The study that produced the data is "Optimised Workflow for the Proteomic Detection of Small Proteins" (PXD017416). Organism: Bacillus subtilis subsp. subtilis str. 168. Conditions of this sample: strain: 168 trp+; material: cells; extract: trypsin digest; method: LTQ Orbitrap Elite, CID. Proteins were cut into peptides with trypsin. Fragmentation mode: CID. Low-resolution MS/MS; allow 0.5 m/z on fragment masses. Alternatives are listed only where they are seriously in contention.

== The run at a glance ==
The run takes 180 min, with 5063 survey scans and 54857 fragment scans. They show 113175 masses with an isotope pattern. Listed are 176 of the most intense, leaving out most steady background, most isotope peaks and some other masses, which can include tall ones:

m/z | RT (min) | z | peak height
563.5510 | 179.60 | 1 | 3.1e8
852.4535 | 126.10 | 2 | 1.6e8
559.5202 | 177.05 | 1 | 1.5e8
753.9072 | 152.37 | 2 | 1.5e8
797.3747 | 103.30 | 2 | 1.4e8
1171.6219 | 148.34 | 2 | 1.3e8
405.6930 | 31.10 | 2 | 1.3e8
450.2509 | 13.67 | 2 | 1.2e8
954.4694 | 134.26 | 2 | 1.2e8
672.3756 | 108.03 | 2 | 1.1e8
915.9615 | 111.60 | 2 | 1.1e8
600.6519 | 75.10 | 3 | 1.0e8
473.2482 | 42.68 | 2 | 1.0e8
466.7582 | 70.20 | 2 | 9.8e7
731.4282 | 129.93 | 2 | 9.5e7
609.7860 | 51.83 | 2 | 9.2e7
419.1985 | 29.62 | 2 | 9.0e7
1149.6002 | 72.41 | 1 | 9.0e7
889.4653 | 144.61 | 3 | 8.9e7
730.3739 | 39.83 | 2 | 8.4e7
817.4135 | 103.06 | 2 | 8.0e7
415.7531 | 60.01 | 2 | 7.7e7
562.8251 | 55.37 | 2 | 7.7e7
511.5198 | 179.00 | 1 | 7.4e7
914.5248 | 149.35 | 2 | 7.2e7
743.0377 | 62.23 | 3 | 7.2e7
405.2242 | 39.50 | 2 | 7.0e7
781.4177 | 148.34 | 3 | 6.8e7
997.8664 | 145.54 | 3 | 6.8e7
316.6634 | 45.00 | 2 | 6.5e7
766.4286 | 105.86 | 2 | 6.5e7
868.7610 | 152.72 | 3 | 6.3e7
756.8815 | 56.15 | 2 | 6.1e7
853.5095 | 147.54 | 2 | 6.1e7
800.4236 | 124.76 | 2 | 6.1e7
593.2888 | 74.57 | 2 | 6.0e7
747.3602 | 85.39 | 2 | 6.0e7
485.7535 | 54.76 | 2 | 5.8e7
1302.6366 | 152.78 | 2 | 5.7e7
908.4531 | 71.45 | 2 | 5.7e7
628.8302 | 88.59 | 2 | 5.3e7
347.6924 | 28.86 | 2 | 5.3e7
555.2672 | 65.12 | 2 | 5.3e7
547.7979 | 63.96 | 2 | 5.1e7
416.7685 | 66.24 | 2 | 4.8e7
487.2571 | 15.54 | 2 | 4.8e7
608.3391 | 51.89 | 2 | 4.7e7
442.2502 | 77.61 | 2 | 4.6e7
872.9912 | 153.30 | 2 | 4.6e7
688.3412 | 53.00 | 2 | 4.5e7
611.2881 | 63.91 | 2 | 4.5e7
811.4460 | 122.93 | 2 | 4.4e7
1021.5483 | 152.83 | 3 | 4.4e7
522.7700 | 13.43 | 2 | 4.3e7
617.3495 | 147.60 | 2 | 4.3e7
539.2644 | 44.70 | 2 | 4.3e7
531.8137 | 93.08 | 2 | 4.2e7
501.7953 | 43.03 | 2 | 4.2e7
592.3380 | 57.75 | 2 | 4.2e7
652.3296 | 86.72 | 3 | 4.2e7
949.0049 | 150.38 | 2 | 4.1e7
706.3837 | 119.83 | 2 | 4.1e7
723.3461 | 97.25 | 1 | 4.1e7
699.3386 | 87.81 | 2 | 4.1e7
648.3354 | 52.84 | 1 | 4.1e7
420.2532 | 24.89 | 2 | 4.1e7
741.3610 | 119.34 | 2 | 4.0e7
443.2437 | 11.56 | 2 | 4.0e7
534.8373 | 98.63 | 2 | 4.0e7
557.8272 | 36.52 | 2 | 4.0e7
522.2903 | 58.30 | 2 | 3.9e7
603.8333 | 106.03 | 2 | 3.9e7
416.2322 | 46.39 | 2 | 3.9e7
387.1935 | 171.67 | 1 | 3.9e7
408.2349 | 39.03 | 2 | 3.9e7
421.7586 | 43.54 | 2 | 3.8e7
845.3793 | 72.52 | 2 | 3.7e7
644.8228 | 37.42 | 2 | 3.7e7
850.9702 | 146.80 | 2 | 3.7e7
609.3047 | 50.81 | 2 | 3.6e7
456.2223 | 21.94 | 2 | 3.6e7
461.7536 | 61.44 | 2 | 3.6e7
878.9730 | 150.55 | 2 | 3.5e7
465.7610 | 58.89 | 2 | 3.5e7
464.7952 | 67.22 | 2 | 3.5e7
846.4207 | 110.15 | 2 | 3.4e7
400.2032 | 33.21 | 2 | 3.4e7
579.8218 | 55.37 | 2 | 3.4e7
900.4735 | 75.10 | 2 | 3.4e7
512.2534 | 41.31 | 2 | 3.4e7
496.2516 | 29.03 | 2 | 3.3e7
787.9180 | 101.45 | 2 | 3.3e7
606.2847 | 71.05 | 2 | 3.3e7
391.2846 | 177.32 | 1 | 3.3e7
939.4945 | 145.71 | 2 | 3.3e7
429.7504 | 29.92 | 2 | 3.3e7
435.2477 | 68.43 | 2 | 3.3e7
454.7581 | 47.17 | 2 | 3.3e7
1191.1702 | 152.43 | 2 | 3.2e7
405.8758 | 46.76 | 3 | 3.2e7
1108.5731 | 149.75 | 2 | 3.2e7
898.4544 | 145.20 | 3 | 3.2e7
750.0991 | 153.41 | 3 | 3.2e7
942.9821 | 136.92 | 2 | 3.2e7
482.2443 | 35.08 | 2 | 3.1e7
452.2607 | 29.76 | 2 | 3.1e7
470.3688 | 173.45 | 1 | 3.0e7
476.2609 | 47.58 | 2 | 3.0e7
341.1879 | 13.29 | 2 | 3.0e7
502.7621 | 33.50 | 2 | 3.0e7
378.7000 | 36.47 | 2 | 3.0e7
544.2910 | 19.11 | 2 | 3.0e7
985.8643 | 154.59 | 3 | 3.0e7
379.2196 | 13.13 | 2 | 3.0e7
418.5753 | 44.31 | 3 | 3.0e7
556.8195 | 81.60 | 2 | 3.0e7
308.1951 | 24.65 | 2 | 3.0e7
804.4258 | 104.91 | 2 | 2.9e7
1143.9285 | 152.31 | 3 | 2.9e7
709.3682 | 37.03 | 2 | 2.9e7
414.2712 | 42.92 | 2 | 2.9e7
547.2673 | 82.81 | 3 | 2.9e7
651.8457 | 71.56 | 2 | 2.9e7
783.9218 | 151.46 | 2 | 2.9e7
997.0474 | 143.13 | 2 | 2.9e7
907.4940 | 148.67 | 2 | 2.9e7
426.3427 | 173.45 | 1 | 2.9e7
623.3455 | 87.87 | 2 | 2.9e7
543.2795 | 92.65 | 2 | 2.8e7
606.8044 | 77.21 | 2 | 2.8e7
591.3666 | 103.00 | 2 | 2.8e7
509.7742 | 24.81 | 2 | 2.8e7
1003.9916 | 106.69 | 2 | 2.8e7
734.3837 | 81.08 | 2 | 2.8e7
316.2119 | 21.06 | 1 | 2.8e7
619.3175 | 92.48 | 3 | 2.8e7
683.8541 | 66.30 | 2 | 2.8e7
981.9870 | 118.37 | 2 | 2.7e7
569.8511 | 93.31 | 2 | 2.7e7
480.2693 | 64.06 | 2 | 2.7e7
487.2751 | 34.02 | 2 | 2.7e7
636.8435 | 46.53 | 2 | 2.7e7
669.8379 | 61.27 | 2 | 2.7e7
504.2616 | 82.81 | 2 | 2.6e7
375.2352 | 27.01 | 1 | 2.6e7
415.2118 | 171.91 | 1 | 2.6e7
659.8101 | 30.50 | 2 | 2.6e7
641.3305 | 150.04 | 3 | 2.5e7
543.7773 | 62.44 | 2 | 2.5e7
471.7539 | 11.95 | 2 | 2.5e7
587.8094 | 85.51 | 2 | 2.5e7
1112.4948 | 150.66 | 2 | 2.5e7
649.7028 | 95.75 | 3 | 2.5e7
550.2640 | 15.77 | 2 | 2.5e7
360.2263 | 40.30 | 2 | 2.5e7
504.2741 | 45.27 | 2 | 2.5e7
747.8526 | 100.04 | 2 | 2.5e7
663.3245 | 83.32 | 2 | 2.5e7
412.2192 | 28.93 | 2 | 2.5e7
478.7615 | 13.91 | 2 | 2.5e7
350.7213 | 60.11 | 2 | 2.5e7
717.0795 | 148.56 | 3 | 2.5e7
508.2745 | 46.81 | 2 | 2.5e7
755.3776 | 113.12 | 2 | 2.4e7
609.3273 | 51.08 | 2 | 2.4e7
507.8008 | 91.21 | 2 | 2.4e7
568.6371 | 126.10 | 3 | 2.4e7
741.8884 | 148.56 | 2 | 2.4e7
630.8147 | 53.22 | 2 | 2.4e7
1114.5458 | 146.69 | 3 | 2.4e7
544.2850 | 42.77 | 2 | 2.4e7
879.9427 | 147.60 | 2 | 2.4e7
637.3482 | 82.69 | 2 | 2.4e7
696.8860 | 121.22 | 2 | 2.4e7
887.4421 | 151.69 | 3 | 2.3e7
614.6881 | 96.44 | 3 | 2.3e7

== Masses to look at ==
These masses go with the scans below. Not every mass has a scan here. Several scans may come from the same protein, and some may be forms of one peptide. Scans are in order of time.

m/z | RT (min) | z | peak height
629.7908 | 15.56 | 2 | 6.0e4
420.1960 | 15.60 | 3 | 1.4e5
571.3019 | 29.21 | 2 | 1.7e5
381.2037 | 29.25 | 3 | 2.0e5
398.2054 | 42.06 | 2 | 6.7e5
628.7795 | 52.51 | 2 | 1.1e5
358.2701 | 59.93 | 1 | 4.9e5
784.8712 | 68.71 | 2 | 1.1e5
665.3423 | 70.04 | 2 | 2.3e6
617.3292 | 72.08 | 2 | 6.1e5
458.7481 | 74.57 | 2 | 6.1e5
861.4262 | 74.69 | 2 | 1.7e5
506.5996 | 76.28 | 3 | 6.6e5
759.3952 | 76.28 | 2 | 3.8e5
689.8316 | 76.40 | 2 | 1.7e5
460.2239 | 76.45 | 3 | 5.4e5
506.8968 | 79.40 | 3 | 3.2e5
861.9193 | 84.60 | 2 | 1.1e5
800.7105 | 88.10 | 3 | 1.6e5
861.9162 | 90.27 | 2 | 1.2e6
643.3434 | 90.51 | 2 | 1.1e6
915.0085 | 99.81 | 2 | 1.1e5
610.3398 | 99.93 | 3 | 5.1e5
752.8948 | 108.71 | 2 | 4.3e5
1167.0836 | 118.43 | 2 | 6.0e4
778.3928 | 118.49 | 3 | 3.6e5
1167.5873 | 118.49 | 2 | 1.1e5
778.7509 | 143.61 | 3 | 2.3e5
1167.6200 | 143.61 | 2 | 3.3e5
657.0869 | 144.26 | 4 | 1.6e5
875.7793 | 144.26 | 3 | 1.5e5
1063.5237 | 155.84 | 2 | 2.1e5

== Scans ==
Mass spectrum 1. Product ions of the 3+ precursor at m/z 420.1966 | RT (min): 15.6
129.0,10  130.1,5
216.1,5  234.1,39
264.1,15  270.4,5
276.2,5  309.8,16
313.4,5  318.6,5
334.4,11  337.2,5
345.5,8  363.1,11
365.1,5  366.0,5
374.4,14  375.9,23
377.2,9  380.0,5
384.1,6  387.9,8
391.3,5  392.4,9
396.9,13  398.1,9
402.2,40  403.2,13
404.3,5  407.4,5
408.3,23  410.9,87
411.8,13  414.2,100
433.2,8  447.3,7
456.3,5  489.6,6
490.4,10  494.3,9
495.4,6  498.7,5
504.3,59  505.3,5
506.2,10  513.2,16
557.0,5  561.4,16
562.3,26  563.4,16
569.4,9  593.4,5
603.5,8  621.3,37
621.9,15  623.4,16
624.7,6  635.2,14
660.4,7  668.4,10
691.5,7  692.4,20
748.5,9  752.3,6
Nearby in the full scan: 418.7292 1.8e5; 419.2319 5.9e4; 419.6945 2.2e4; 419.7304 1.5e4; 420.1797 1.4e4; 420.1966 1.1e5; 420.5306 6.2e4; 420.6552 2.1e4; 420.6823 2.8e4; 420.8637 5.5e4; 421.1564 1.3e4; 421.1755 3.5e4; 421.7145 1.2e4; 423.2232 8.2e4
Proposed sequence: QQHIEEMESK
Match probability: 99%
Lower-ranked matches: none in contention
Protein: Ribonuclease Y (rny, O31774)
Fragment ions: 414.2 [precursor-H2O 3+]; 504.3 [b8-H2O 2+]; 234.1 [y2]; 623.4 [y5]; 309.8 [b5-H2O 2+]; 513.2 [b8 2+]; 363.1 [y3]; 129.0 [y1-H2O or b2 2+]; 494.3 [y4]; 433.2 [y7 2+]; 752.3 [y6]; 318.6 [b5 2+]; 216.1 [y2-H2O]

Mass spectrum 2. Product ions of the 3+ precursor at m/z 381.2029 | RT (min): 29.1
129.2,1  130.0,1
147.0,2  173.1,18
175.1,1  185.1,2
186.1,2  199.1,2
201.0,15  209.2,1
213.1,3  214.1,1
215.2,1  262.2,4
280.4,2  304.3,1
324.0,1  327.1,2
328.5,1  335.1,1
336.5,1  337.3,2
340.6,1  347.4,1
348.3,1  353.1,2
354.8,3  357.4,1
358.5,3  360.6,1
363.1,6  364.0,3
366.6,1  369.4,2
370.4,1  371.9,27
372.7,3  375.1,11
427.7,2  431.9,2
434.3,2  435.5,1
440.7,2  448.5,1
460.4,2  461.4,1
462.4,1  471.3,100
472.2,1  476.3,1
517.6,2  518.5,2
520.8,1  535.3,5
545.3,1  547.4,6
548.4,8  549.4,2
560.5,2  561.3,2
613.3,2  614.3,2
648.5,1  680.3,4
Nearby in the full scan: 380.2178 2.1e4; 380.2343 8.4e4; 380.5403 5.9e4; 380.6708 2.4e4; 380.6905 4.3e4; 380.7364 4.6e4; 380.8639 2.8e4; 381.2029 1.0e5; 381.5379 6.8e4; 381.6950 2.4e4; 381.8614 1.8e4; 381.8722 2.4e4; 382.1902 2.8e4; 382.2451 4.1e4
Proposed sequence: TVSVAHIGDSR
Match probability: 98%
Lower-ranked matches: none in contention
Protein: Protein phosphatase PrpC (prpC, O34779)
Fragment ions: 471.3 [y9 2+]; 173.1 [a2]; 201.0 [b2]; 547.4 [y5]; 262.2 [y2]; 354.8 [b7 2+]; 434.3 [y4]

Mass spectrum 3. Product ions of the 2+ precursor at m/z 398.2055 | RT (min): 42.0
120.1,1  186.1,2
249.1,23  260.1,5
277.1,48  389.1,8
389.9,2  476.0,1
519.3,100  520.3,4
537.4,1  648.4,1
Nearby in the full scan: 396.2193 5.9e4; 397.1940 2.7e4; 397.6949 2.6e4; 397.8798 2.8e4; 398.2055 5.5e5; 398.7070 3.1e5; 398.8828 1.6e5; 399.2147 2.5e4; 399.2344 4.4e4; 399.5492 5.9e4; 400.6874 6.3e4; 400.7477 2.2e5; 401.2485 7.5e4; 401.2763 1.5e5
Proposed sequence: FEPAGFK
Match probability: 90%
Lower-ranked matches: none in contention
Protein: Uncharacterized oxidoreductase YfjR (yfjR, O34969)
Fragment ions: 519.3 [y5]; 277.1 [b2]; 249.1 [a2]; 389.1 [precursor-H2O 2+]; 520.3 [y5 13C]

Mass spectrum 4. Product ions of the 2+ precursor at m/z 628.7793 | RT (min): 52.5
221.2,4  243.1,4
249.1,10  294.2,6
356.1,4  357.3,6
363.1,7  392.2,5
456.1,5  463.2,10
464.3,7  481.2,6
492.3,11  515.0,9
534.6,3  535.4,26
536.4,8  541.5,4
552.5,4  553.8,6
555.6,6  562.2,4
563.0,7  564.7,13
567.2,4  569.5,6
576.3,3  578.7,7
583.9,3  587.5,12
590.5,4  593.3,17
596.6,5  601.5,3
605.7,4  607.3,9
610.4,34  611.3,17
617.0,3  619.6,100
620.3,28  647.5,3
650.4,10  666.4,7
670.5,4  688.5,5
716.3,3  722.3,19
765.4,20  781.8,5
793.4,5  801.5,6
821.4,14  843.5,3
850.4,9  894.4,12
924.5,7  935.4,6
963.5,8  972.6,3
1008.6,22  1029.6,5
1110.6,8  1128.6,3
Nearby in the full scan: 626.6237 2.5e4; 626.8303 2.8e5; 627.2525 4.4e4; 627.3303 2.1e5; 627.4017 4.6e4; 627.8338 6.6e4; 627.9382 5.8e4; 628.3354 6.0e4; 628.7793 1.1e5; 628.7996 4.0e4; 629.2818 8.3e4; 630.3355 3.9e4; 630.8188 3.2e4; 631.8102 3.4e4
Proposed sequence: [-17.0265]-QHNEDDAGIFK
Match probability: 99%
Lower-ranked matches: none in contention
Protein: Protein phosphatase PrpC (prpC, O34779)
Fragment ions: 619.6 [precursor-H2O 2+]; 535.4 [y5]; 1008.6 [y9]; 765.4 [y7]; 722.3 [b6]; 894.4 [y8]; 492.3 [b4]; 650.4 [y6]; 249.1 [b2]; 607.3 [b5]; 850.4 [b8]; 963.5 [b9]; 1110.6 [b10]; 536.4 [y5 13C]; 363.1 [b3]; 294.2 [y2]; 793.4 [b7]; 221.2 [a2]; 1128.6 [y10-NH3]

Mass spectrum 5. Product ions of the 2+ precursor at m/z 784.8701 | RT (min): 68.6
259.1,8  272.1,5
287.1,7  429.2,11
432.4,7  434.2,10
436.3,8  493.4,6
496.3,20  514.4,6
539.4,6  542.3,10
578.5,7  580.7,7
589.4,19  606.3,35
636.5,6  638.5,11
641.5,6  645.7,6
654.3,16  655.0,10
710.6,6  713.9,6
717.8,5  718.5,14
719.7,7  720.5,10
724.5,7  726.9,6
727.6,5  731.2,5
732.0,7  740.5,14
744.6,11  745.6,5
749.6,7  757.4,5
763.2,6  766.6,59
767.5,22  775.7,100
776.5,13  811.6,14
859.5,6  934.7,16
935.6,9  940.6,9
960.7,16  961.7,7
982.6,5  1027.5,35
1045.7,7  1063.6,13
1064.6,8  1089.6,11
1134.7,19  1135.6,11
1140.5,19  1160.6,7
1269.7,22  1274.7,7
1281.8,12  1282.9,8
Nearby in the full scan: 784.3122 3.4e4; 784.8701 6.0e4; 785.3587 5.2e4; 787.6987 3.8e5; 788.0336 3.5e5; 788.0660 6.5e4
Proposed sequence: [+57.0215]-LEEISESYEGVEK
Match probability: 60%
Lower-ranked matches: LE[+57.0215]EISESYEGVEK (prob. 10%); something else (prob. 30%)
Protein: Ribonuclease Y (rny, O31774), if the peptide is right
Fragment ions, assuming the first: 775.7 [precursor-H2O 2+]; 1027.5 [y9]; 1269.7 [y11]; 1140.5 [y10]; 811.6 [y7]; 429.2 [b3]; 542.3 [b4]; 940.6 [y8]; 259.1 [y2-NH3]; 724.5 [y6]; 432.4 [y4]; 272.1 [a2]

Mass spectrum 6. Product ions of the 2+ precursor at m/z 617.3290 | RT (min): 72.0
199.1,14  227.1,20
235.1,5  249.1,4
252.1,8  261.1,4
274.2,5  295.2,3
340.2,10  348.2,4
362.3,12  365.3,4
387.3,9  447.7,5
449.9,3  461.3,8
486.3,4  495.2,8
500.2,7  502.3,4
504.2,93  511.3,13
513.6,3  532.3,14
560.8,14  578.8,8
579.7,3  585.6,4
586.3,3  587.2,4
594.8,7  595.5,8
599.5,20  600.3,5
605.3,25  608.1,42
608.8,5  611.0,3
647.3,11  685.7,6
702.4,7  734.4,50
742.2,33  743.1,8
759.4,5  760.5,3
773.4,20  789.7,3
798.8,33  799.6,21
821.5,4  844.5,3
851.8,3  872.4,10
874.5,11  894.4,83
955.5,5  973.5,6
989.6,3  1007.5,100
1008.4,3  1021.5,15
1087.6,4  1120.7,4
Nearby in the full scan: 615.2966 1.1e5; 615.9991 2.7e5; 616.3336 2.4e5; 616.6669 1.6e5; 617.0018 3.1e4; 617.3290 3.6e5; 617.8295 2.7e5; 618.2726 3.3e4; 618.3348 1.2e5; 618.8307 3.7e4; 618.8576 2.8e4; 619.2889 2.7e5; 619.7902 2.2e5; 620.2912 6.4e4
Proposed sequence: LLLC[+57.0215]SDGLTNK
Match probability: 99%
Lower-ranked matches: none in contention
Protein: Protein phosphatase PrpC (prpC, O34779)
Fragment ions: 1007.5 [y9]; 504.2 [y9 2+]; 894.4 [y8]; 734.4 [y7]; 608.1 [precursor-H2O 2+]; 227.1 [b2]; 560.8 [y10 2+]; 532.3 [y5]; 199.1 [a2]; 362.3 [y3]; 647.3 [y6]; 872.4 [b8]; 340.2 [b3]; 495.2 [y9-H2O 2+]; 702.4 [b6]; 500.2 [b4]; 973.5 [b9]; 955.5 [b9-H2O]; 759.4 [b7]; 447.7 [y8 2+]; 1120.7 [y10]; 1087.6 [b10]; 261.1 [y2]; 587.2 [b5]; 844.5 [a8]; 1008.4 [y9 13C]

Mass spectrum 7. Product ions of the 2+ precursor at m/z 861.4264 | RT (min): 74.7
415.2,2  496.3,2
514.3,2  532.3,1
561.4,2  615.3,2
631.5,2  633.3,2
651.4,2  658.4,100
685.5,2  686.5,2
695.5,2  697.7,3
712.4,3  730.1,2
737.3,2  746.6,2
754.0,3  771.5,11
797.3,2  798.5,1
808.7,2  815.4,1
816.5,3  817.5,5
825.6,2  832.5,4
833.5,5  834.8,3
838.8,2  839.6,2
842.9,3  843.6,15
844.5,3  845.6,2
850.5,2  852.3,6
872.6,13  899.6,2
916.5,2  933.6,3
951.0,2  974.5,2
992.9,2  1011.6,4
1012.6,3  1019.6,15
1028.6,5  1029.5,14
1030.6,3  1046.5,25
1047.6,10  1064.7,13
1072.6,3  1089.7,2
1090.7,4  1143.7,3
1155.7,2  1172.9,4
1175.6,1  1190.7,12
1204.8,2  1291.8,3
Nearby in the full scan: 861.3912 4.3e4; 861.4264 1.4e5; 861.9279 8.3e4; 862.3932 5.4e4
Proposed sequence: TNGGTSNAFTIPGTEVR
Match probability: 99%
Lower-ranked matches: none in contention
Protein: Ferri-bacillibactin esterase BesA (besA, O32102)
Fragment ions: 658.4 [y6]; 1046.5 [b11-H2O]; 1019.6 [y9]; 1064.7 [b11]; 872.6 [y8]; 1190.7 [a13]; 771.5 [y7]; 833.5 [b9-NH3]; 1090.7 [y10]; 832.5 [b9-H2O]; 1291.8 [y12]; 754.0 [y15 2+]; 1072.6 [y10-H2O]; 1143.7 [b12-H2O]; 933.6 [b10-H2O]; 1204.8 [y11]; 850.5 [b9]; 561.4 [y5]

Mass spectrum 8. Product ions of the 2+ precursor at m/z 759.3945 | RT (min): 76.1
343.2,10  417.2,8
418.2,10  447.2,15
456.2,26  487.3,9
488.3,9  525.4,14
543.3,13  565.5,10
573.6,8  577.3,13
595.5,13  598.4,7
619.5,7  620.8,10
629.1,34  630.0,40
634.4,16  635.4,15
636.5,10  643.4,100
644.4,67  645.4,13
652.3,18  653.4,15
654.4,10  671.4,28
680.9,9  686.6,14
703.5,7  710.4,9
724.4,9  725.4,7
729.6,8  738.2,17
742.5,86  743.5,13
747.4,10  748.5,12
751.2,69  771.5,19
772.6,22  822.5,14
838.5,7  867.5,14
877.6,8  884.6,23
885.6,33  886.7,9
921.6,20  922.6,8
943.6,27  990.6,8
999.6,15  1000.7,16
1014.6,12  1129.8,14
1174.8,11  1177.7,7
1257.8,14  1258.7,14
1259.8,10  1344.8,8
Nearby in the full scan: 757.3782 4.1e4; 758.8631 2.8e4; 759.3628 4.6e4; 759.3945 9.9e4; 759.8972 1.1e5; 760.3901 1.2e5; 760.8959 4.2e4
Proposed sequence: FIEEDLKPEIER
Match probability: 99%
Lower-ranked matches: none in contention
Protein: Ferri-bacillibactin esterase BesA (besA, O32102)
Fragment ions: 643.4 [y5]; 629.1 [y10 2+]; 884.6 [y7]; 771.5 [y6]; 634.4 [b5]; 999.6 [y8]; 1257.8 [y10]; 867.5 [y7-NH3]; 1258.7 [y10 13C]; 747.4 [b6]; 417.2 [y3]

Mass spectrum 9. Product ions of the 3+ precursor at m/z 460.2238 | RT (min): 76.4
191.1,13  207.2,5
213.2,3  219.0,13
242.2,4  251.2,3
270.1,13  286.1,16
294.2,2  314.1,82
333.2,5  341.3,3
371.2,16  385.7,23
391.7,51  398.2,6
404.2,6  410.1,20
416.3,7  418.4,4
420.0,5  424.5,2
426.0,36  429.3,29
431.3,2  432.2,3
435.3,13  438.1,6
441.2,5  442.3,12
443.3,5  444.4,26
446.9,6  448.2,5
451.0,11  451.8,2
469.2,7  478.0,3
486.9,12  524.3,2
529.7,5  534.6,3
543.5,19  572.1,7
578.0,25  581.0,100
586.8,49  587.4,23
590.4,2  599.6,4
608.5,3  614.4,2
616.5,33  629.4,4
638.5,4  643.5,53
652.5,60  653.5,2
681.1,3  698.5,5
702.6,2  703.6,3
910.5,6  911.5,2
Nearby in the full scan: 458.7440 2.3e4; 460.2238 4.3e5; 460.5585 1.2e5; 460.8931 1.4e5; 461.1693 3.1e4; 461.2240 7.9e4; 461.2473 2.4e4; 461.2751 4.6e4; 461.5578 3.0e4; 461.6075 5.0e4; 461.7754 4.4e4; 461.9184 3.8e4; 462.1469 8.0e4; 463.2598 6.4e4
Proposed sequence: FALHPDGPHLSMG
Match probability: 99%
Lower-ranked matches: none in contention
Protein: Ferri-bacillibactin esterase BesA (besA, O32102)
Fragment ions: 581.0 [y11 2+]; 314.1 [b3-H2O]; 652.5 [b12 2+]; 643.5 [b12-H2O 2+]; 391.7 [b11 3+]; 586.8 [b11 2+]; 616.5 [y12 2+]; 578.0 [b11-H2O 2+]; 543.5 [b10 2+]; 219.0 [b2]; 191.1 [a2]; 435.3 [b12 3+]; 486.9 [b9 2+]; 469.2 [b4]; 910.5 [y9]; 207.2 [y2]; 418.4 [b8 2+]; 911.5 [y9 13C]; 524.3 [y10 2+]; 294.2 [y3]

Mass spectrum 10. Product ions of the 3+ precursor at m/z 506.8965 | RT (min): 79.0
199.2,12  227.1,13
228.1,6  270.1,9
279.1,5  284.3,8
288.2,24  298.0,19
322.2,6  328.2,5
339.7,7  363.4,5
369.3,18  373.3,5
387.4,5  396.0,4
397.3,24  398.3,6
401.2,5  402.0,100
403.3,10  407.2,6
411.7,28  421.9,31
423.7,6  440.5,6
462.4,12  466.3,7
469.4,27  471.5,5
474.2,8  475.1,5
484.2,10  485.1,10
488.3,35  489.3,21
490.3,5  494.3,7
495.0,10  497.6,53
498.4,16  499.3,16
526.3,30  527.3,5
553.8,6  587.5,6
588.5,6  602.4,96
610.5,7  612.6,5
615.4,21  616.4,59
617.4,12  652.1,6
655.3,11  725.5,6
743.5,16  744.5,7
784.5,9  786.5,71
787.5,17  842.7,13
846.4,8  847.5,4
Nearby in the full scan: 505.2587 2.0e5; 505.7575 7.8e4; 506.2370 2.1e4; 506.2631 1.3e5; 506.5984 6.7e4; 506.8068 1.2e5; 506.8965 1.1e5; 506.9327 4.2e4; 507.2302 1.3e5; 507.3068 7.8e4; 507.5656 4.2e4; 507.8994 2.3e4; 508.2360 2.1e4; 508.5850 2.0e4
Proposed sequence: EWPEHGGAEGFFR
Match probability: 98%
Lower-ranked matches: none in contention
Protein: Ferri-bacillibactin esterase BesA (besA, O32102)
Fragment ions: 402.0 [y11 3+]; 602.4 [y11 2+]; 497.6 [b9 2+]; 488.3 [b9-H2O 2+]; 526.3 [y4]; 411.7 [y8-H2O 2+]; 469.4 [y3]; 397.3 [b7 2+]; 288.2 [a2]; 298.0 [b2-H2O]; 655.3 [y5]; 553.8 [y10 2+]; 322.2 [y2]; 527.3 [y4 13C]

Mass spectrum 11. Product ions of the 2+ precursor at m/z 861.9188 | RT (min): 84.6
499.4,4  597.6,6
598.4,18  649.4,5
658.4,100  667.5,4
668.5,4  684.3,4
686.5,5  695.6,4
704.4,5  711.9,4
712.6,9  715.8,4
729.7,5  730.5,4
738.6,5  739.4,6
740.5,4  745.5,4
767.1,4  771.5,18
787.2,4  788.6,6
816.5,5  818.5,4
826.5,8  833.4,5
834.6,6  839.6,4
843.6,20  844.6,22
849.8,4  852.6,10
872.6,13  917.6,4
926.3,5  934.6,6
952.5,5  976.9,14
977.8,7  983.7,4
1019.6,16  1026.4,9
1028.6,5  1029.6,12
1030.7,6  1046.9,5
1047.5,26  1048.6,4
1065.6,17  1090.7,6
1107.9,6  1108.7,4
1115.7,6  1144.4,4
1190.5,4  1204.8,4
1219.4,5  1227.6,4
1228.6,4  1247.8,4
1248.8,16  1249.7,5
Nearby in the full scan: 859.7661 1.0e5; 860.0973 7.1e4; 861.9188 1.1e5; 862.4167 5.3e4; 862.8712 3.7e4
Relative to scan 7, this peptide measures about 0.98 Da heavier. Shared peaks include that scan's y6, y7, y8, y9, y10 and y11.
Proposed sequence: TN[+0.9840]GGTSNAFTIPGTEVR
Match probability: 80%
Lower-ranked matches: something else (prob. 20%)
Protein: Ferri-bacillibactin esterase BesA (besA, O32102), if the peptide is right
Fragment ions: 658.4 [y6]; 1047.5 [b11-H2O]; 771.5 [y7]; 1065.6 [b11]; 1019.6 [y9]; 872.6 [y8]; 1090.7 [y10]; 704.4 [b8]; 833.4 [b9-H2O]; 686.5 [b8-H2O]; 952.5 [b10]; 1204.8 [y11]

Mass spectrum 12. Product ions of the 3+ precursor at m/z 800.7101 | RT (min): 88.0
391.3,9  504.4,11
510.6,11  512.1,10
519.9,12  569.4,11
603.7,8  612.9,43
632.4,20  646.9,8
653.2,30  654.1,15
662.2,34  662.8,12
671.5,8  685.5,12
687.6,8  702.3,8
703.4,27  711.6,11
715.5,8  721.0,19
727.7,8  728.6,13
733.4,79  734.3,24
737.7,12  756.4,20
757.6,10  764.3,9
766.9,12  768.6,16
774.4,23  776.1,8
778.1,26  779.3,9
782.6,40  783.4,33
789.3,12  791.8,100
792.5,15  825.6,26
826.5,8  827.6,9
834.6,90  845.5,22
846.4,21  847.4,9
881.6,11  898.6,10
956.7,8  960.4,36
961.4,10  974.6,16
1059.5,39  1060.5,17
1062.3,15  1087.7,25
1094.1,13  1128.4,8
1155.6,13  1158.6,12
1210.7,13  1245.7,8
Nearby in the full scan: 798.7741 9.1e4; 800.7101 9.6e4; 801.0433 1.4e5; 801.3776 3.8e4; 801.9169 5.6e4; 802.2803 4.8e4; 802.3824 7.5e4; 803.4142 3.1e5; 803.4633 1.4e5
Proposed sequence: C[+57.0215]AADHVAETTVSVVNLPNDEMK
Match probability: 90%
Lower-ranked matches: none in contention
Protein: Ribonuclease Y (rny, O31774)
Fragment ions: 834.6 [b16 2+]; 733.4 [y6]; 612.9 [b12-H2O 2+]; 1059.5 [y9]; 960.4 [y8]; 662.2 [y18 3+ or b13-H2O 2+]; 778.1 [b15 2+]; 734.3 [y6 13C]; 846.4 [y7]; 721.0 [b14 2+]; 1060.5 [y9 13C]; 1062.3 [b20 2+]; 1155.6 [b11]; 1158.6 [y10]; 569.4 [b11-H2O 2+]; 961.4 [y8 13C]; 847.4 [y7 13C]; 1245.7 [y11]; 671.5 [b13 2+]

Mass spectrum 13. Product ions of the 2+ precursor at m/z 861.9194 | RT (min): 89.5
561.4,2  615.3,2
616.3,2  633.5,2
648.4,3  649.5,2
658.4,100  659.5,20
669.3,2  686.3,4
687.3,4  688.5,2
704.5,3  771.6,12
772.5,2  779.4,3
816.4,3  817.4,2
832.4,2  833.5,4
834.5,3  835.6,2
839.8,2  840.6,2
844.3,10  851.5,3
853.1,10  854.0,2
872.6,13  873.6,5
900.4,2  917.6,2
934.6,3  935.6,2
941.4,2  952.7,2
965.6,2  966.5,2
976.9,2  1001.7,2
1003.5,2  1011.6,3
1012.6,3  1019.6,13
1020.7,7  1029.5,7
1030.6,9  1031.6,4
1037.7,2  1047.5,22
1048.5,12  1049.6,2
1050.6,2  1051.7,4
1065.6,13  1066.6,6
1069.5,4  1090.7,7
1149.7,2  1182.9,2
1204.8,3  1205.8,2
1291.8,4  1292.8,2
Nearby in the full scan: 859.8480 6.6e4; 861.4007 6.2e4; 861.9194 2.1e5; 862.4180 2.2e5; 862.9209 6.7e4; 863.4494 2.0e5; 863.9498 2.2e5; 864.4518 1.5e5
Relative to scan 7, this peptide measures about 0.99 Da heavier. Shared peaks include that scan's y5, y6, y7, y8, y9, y10, y11 and y12.
Proposed sequence: TN[+0.9840]GGTSNAFTIPGTEVR
Match probability: 85%
Lower-ranked matches: TNGGTSN[+0.9840]AFTIPGTEVR (prob. 5%)
Protein: Ferri-bacillibactin esterase BesA (besA, O32102)
Fragment ions, assuming the first: 658.4 [y6]; 1047.5 [b11-H2O]; 659.5 [y6 13C]; 1065.6 [b11]; 872.6 [y8]; 1019.6 [y9]; 771.6 [y7]; 853.1 [precursor-H2O 2+]; 1090.7 [y10]; 1020.7 [y9 13C]; 1066.6 [b11 13C]; 873.6 [y8 13C]; 687.3 [b8-NH3]; 833.5 [b9-H2O]; 686.3 [b8-H2O]; 1291.8 [y12]; 704.5 [b8]; 934.6 [b10-H2O]; 1204.8 [y11]; 851.5 [b9]; 772.5 [y7 13C]; 1292.8 [y12 13C]; 1205.8 [y11 13C]; 688.5 [b8-NH3 13C]; 561.4 [y5]

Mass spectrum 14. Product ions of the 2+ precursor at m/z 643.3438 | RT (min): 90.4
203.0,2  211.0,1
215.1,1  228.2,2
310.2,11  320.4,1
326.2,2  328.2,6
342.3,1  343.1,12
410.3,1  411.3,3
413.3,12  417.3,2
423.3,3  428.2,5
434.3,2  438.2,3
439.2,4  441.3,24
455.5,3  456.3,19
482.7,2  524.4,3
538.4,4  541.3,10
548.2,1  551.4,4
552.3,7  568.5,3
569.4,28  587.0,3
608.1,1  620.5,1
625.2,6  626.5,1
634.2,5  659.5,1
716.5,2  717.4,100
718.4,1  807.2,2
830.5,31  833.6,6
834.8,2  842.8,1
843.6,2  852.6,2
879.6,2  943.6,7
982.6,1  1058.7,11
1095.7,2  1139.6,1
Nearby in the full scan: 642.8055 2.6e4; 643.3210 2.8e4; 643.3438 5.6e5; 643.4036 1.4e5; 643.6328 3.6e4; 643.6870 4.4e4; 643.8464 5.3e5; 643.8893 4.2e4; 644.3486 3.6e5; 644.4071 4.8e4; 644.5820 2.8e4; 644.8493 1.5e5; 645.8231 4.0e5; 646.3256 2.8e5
Proposed sequence: LNDIIPGEWTK
Match probability: 99%
Lower-ranked matches: none in contention
Protein: Immunity protein YezG (yezG, C0H3X4)
Fragment ions: 717.4 [y6]; 830.5 [y7]; 569.4 [b5]; 456.3 [b4]; 343.1 [b3]; 1058.7 [y9]; 541.3 [a5]; 943.6 [y8]; 552.3 [b5-NH3]; 428.2 [a4]; 551.4 [b5-H2O]; 439.2 [b4-NH3]; 438.2 [b4-H2O]; 587.0 [y10 2+]; 228.2 [b2]; 417.3 [y3-NH3]; 434.3 [y3]; 718.4 [y6 13C]; 1139.6 [b10]

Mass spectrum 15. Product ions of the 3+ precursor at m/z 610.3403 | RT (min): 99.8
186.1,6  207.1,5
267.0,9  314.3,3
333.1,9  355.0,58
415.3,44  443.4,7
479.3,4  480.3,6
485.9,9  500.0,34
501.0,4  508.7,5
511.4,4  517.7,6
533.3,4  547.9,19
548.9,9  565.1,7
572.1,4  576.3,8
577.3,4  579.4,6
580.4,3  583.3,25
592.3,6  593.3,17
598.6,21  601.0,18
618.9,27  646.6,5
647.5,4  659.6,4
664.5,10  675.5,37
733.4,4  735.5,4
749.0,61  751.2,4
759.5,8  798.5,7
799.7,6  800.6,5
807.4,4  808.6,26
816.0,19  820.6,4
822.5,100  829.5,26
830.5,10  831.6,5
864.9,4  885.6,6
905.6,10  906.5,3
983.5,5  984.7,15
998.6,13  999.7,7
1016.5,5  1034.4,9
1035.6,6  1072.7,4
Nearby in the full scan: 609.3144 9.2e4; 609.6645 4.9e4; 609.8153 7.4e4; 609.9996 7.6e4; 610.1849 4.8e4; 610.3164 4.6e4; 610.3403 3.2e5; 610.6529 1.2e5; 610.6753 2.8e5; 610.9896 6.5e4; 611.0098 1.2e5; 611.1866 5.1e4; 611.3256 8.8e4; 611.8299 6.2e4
Proposed sequence: GQFFLAAPVLGRPDAAAK
Match probability: 90%
Lower-ranked matches: none in contention
Protein: Uncharacterized oxidoreductase YfjR (yfjR, O34969)
Fragment ions: 822.5 [y16 2+]; 749.0 [y15 2+]; 675.5 [y14 2+]; 618.9 [y13 2+]; 583.3 [y12 2+]; 547.9 [y11 2+]; 593.3 [b5]; 664.5 [b6]; 333.1 [b3]; 576.3 [b5-NH3]; 480.3 [b4]; 186.1 [b2]

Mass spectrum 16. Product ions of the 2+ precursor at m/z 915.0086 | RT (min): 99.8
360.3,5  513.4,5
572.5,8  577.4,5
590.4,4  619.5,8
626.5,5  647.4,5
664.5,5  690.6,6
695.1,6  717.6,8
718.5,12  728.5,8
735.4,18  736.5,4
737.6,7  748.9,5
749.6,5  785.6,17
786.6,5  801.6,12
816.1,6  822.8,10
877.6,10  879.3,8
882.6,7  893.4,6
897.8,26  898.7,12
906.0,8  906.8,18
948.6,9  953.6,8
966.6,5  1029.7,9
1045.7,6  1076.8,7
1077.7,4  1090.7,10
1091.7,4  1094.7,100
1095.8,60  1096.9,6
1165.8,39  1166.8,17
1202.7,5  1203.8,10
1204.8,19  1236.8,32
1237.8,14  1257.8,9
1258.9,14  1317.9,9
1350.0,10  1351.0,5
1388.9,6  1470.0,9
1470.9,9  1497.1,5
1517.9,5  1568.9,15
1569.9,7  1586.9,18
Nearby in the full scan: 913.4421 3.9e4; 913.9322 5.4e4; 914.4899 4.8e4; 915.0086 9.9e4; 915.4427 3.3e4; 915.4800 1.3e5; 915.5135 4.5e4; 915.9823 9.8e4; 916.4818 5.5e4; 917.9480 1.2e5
Proposed sequence: GQFFLAAPVLGRPDAAAK
Match probability: 99%
Lower-ranked matches: none in contention
Protein: Uncharacterized oxidoreductase YfjR (yfjR, O34969)
Fragment ions: 1094.7 [y11]; 1095.8 [y11 13C]; 1165.8 [y12]; 1236.8 [y13]; 735.4 [b7]; 785.6 [y8]; 1166.8 [y12 13C]; 1237.8 [y13 13C]; 898.7 [y9]; 718.5 [b7-NH3]; 877.6 [y17-H2O 2+]; 1350.0 [y14]; 822.8 [y16 2+]; 1470.0 [b14]; 1257.8 [b12]; 1470.9 [b14 13C]; 728.5 [y7]; 717.6 [b7-H2O]; 572.5 [y6]; 1076.8 [y11-H2O]; 1497.1 [y15]; 664.5 [b6]; 647.4 [b6-NH3]; 786.6 [y8 13C]; 1351.0 [y14 13C]; 360.3 [y4]; 736.5 [b7 13C]

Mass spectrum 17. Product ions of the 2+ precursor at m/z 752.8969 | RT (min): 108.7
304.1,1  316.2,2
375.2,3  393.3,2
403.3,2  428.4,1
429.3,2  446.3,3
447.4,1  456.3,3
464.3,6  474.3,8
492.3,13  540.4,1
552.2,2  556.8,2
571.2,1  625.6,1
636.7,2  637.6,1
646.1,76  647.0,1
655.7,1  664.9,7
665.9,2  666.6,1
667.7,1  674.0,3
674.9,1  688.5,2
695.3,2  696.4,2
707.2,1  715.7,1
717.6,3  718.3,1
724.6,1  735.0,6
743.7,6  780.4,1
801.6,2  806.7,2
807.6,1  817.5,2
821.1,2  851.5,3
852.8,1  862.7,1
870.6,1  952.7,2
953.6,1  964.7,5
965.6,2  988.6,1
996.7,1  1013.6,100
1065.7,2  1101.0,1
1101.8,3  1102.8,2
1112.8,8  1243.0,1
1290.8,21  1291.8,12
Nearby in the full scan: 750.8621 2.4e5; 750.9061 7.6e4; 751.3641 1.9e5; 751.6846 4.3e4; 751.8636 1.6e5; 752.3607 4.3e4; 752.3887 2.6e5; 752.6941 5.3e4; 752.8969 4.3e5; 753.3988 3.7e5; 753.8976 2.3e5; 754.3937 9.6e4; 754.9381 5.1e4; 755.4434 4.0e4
Proposed sequence: ASSFVPDIEAEVIK
Match probability: 90%
Lower-ranked matches: none in contention
Protein: Uncharacterized carboxylesterase nap (nap, P96688)
Fragment ions: 1013.6 [y9]; 492.3 [b5]; 474.3 [b5-H2O]; 1112.8 [y10]; 664.9 [y12-H2O 2+]; 464.3 [a5]; 717.6 [y13 2+]; 674.0 [y12 2+]; 375.2 [b4-H2O]; 817.5 [b8]; 688.5 [y6]

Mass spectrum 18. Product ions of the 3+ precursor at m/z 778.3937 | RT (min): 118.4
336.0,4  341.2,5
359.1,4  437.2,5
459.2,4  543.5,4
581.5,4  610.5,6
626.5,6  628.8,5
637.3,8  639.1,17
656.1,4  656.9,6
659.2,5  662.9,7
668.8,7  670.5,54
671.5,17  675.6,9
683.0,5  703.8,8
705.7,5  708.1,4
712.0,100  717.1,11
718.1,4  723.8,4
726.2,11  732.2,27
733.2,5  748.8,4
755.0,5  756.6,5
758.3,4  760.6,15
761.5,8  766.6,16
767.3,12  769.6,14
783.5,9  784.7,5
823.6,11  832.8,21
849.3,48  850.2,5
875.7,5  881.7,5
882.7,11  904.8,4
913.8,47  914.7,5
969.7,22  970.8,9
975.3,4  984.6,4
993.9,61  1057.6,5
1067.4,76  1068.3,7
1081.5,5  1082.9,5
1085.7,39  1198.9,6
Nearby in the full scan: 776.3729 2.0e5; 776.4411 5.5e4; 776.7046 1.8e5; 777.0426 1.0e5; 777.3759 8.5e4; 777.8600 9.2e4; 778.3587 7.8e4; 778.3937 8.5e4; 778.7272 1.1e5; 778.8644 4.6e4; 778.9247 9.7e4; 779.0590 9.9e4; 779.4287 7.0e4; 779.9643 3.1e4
Proposed sequence: AEFC[+57.0215]EFSGEGHISVLPVLVSR
Match probability: 99%
Lower-ranked matches: none in contention
Protein: Ferri-bacillibactin esterase BesA (besA, O32102)
Fragment ions: 712.0 [y19 3+]; 1067.4 [y19 2+]; 993.9 [y18 2+]; 670.5 [y6]; 849.3 [y16 2+]; 913.8 [y17 2+]; 732.2 [y14 2+]; 969.7 [y9]; 832.8 [b15 2+]; 639.1 [y12 2+]; 671.5 [y6 13C]; 823.6 [b15-H2O 2+]; 726.2 [b13 2+]; 882.7 [y8]; 783.5 [y7]; 970.8 [y9 13C]; 703.8 [y13 2+]; 637.3 [b5]; 626.5 [b11 2+]; 610.5 [y11 2+]; 683.0 [b12 2+]; 1082.9 [y10]; 1057.6 [b9]; 784.7 [y7 13C]

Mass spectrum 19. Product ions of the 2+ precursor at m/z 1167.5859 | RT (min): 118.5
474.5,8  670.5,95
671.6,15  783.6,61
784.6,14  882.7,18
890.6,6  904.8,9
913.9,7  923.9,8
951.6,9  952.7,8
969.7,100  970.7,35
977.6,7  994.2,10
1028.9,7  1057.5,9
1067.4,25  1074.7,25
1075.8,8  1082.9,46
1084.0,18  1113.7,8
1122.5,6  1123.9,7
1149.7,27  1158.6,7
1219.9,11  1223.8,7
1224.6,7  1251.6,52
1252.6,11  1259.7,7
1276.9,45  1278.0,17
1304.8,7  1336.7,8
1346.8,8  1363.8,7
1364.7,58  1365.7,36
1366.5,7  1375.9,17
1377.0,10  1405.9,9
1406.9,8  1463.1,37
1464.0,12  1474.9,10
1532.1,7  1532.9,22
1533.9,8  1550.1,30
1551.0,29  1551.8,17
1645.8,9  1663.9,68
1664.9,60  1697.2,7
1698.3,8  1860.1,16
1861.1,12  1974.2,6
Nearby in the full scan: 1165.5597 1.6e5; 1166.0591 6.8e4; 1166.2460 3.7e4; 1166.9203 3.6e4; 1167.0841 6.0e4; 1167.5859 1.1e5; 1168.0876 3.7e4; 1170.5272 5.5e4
Proposed sequence: AEFC[+57.0215]EFSGEGHISVLPVLVSR with an M+1 precursor
Match probability: 99%
Lower-ranked matches: none in contention
Protein: Ferri-bacillibactin esterase BesA (besA, O32102)
Fragment ions: 969.7 [y9]; 670.5 [y6]; 1663.9 [b15]; 783.6 [y7]; 1664.9 [b15 13C]; 1364.7 [b12]; 1251.6 [b11]; 1082.9 [y10]; 1276.9 [y12]; 1463.1 [y14]; 1365.7 [b12 13C]; 970.7 [y9 13C]; 1550.1 [y15]; 1551.0 [y15 13C]; 1067.4 [y19 2+]; 1532.9 [b14-H2O]; 882.7 [y8]; 1084.0 [y10 13C]; 1278.0 [y12 13C]; 1860.1 [b17]; 671.6 [y6 13C]; 784.6 [y7 13C]; 1464.0 [y14 13C]; 1861.1 [b17 13C]; 1252.6 [b11 13C]; 1219.9 [y11]; 904.8 [y17-H2O 2+]; 1405.9 [y13]; 1057.5 [b9]; 1645.8 [b15-H2O]; 1698.3 [y16 13C]; 1346.8 [b12-H2O]; 474.5 [y4]; 1533.9 [b14-H2O 13C]; 1406.9 [y13 13C]; 1336.7 [a12]; 1697.2 [y16]; 913.9 [y17 2+]; 1532.1 [y15-H2O]

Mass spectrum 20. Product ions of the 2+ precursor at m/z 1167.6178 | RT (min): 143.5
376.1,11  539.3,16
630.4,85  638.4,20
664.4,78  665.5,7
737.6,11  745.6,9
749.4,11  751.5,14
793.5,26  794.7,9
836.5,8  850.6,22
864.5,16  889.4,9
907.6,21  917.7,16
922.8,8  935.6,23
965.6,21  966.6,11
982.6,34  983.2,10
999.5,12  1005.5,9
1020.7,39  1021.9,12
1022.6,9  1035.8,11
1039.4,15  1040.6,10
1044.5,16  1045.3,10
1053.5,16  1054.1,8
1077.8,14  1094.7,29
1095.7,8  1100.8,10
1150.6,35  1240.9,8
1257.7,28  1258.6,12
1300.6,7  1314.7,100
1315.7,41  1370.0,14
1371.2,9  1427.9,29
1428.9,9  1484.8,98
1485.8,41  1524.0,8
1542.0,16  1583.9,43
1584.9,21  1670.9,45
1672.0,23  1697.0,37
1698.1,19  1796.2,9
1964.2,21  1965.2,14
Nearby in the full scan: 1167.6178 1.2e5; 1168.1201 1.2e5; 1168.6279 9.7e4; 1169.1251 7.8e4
Proposed sequence: TGVIPAVIVGIGYETAEPFSSAR
Match probability: 99%
Lower-ranked matches: none in contention
Protein: Ferri-bacillibactin esterase BesA (besA, O32102)
Fragment ions: 1314.7 [y12]; 1484.8 [y14]; 664.4 [y6]; 1670.9 [b17]; 1583.9 [y15]; 1485.8 [y14 13C]; 1315.7 [y12 13C]; 1020.7 [b11]; 1697.0 [y16]; 982.6 [y19 2+]; 1427.9 [y13]; 1094.7 [y10]; 1257.7 [y11]; 793.5 [y7]; 1672.0 [b17 13C]; 850.6 [b9]; 965.6 [y9]; 1584.9 [y15 13C]; 1964.2 [y19]; 907.6 [b10]; 638.4 [b7]; 1698.1 [y16 13C]; 864.5 [y8]; 1542.0 [b16]; 1039.4 [y20 2+]; 1965.2 [y19 13C]; 1077.8 [b12]; 1370.0 [b14]; 751.5 [b8]; 1021.9 [b11 13C]; 1258.6 [y11 13C]; 966.6 [y9 13C]; 1428.9 [y13 13C]; 1371.2 [b14 13C]; 1796.2 [y17]; 794.7 [y7 13C]; 1240.9 [b13]; 1524.0 [b16-H2O]; 1095.7 [y10 13C]; 665.5 [y6 13C]

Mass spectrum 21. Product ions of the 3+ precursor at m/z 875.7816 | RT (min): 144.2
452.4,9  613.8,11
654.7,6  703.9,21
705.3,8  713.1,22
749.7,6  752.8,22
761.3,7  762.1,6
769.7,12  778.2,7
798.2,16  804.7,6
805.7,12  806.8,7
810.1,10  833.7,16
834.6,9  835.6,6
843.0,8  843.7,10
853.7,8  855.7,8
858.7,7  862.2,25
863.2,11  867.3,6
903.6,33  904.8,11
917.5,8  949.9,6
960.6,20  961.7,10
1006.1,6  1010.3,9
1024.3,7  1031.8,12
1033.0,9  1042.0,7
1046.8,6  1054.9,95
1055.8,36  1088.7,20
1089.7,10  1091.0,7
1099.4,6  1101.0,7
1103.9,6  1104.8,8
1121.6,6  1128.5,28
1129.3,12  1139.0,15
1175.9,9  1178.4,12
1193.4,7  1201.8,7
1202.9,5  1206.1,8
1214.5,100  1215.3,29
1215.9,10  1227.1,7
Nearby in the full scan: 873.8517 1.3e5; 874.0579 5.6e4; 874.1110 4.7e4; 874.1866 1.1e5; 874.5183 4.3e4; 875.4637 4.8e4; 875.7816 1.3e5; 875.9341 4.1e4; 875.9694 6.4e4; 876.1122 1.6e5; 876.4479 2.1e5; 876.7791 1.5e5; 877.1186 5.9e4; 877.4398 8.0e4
Proposed sequence: [+42.0106]-M[+15.9949]NLFNTLTQGFVLGAANADKVTNK
Match probability: 90%
Lower-ranked matches: none in contention
Protein: TrsB protein (SC09_contig8orf00223, A0A0D1IX56)
Fragment ions: 713.1 [b12 2+]; 752.8 [y15 2+]; 703.9 [b12-H2O 2+]; 960.6 [y9]; 1088.7 [y11]; 833.7 [b15 2+]; 798.2 [b14 2+]; 769.7 [b13 2+]; 1031.8 [y10 or y20 2+]; 1089.7 [y11 13C]; 1010.3 [b19-H2O 2+]; 1201.8 [y12]; 1121.6 [b9]; 1202.9 [y12 13C]

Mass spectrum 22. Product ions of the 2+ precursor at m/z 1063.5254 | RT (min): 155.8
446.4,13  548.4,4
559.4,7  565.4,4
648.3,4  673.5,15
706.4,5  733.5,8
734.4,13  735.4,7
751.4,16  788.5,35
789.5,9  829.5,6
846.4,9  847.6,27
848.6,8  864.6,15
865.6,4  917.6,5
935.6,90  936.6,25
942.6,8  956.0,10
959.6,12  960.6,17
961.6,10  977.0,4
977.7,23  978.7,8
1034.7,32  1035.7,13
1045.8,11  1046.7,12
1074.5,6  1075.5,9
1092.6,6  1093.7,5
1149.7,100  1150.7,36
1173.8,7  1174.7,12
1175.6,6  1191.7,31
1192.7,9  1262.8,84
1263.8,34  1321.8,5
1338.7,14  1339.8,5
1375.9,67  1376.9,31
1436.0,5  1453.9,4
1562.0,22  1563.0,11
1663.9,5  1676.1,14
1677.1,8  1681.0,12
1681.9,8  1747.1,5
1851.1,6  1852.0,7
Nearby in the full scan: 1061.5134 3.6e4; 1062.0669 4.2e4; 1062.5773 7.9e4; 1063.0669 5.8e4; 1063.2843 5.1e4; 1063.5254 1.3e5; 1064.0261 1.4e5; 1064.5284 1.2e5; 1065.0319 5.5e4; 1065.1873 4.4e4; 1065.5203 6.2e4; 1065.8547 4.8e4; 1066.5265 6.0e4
Proposed sequence: TDYANWLLDVFDNLGIEK
Match probability: 99%
Lower-ranked matches: none in contention
Protein: Uncharacterized carboxylesterase nap (nap, P96688)
Fragment ions: 1149.7 [y10]; 935.6 [y8]; 1262.8 [y11]; 1375.9 [y12]; 1150.7 [y10 13C]; 788.5 [y7]; 1263.8 [y11 13C]; 1034.7 [y9]; 1376.9 [y12 13C]; 1191.7 [b10]; 847.6 [b7-NH3]; 936.6 [y8 13C]; 977.7 [b8]; 1562.0 [y13]; 960.6 [b8-NH3]; 751.4 [b6]; 864.6 [b7]; 673.5 [y6]; 1338.7 [b11]; 1676.1 [y14]; 734.4 [b6-NH3]; 446.4 [y4]; 1035.7 [y9 13C]; 1174.7 [b10-NH3]; 959.6 [b8-H2O]; 1681.0 [b14]; 1563.0 [y13 13C]; 961.6 [b8-NH3 13C]; 956.0 [y16 2+]; 1192.7 [b10 13C]; 789.5 [y7 13C]; 846.4 [b7-H2O]; 1075.5 [b9-NH3]; 978.7 [b8 13C]; 1681.9 [b14 13C]; 1677.1 [y14 13C]; 733.5 [b6-H2O]; 848.6 [b7-NH3 13C]; 559.4 [y5]; 1173.8 [b10-H2O]; 1852.0 [b16 13C]; 735.4 [b6-NH3 13C]; 1092.6 [b9]; 1851.1 [b16]; 1074.5 [b9-H2O]; 1175.6 [b10-NH3 13C]; 1093.7 [b9 13C]; 1747.1 [y15]; 917.6 [y8-H2O]; 1663.9 [b14-NH3]; 1339.8 [b11 13C]; 1321.8 [b11-NH3]; 865.6 [b7 13C]; 1453.9 [b12]; 565.4 [b5]; 548.4 [b5-NH3]

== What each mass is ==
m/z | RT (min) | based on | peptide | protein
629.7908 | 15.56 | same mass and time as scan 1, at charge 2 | QQHIEEMESK | rny
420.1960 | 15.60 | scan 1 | QQHIEEMESK | rny
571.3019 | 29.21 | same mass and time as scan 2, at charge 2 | TVSVAHIGDSR | prpC
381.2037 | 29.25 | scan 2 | TVSVAHIGDSR | prpC
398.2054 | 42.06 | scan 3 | FEPAGFK | yfjR
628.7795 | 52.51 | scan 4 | [-17.0265]-QHNEDDAGIFK | prpC
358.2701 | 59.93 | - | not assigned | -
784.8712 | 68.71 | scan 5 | [+57.0215]-LEEISESYEGVEK (uncertain) | rny, if the peptide is right
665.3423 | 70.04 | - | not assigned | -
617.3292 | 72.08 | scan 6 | LLLC[+57.0215]SDGLTNK | prpC
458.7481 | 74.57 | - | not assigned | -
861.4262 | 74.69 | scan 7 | TNGGTSNAFTIPGTEVR | besA
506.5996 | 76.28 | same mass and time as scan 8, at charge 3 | FIEEDLKPEIER | besA
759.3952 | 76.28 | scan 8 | FIEEDLKPEIER | besA
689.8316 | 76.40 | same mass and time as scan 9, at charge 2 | FALHPDGPHLSMG | besA
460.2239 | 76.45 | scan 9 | FALHPDGPHLSMG | besA
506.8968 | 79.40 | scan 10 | EWPEHGGAEGFFR | besA
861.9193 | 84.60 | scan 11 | TN[+0.9840]GGTSNAFTIPGTEVR (uncertain) | besA, if the peptide is right
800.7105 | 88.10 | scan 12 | C[+57.0215]AADHVAETTVSVVNLPNDEMK | rny
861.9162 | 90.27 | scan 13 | TN[+0.9840]GGTSNAFTIPGTEVR (site uncertain) | besA
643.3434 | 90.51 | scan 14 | LNDIIPGEWTK | yezG
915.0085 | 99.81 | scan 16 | GQFFLAAPVLGRPDAAAK | yfjR
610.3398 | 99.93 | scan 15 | GQFFLAAPVLGRPDAAAK | yfjR
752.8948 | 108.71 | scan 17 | ASSFVPDIEAEVIK | nap
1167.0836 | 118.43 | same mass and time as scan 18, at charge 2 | AEFC[+57.0215]EFSGEGHISVLPVLVSR | besA
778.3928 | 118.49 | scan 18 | AEFC[+57.0215]EFSGEGHISVLPVLVSR | besA
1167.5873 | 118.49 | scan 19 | AEFC[+57.0215]EFSGEGHISVLPVLVSR with an M+1 precursor | besA
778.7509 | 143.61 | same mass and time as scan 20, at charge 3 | TGVIPAVIVGIGYETAEPFSSAR | besA
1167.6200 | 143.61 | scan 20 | TGVIPAVIVGIGYETAEPFSSAR | besA
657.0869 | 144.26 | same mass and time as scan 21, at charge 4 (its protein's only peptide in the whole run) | [+42.0106]-M[+15.9949]NLFNTLTQGFVLGAANADKVTNK | TrsB protein (A0A0D1IX56) (rests on one peptide)
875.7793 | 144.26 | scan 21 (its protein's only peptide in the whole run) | [+42.0106]-M[+15.9949]NLFNTLTQGFVLGAANADKVTNK | TrsB protein (A0A0D1IX56) (rests on one peptide)
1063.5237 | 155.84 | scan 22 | TDYANWLLDVFDNLGIEK | nap

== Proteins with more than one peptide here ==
- Scans 1 and 12: 2 peptides of Ribonuclease Y (rny, O31774). These scans cover residues 123-132 and 201-222 of its 520 residues. Scan 5 may belong here too.
- Scans 2, 4 and 6: 3 peptides of Protein phosphatase PrpC (prpC, O34779). These scans cover residues 14-24, 113-123 and 190-200 of its 254 residues.
- Scans 3, 15 and 16: 2 peptides of Uncharacterized oxidoreductase YfjR (yfjR, O34969). These scans cover residues 112-129 and 227-233 of its 286 residues.
- Scans 7, 8, 9, 10, 13, 18, 19 and 20: 6 peptides of Ferri-bacillibactin esterase BesA (besA, O32102). These scans cover residues 9-25, 81-103, 124-148, 253-273 and 277-289 of its 289 residues. Scan 11 may belong here too.
- Scans 17 and 22: 2 peptides of Uncharacterized carboxylesterase nap (nap, P96688). These scans cover residues 106-123 and 257-270 of its 300 residues.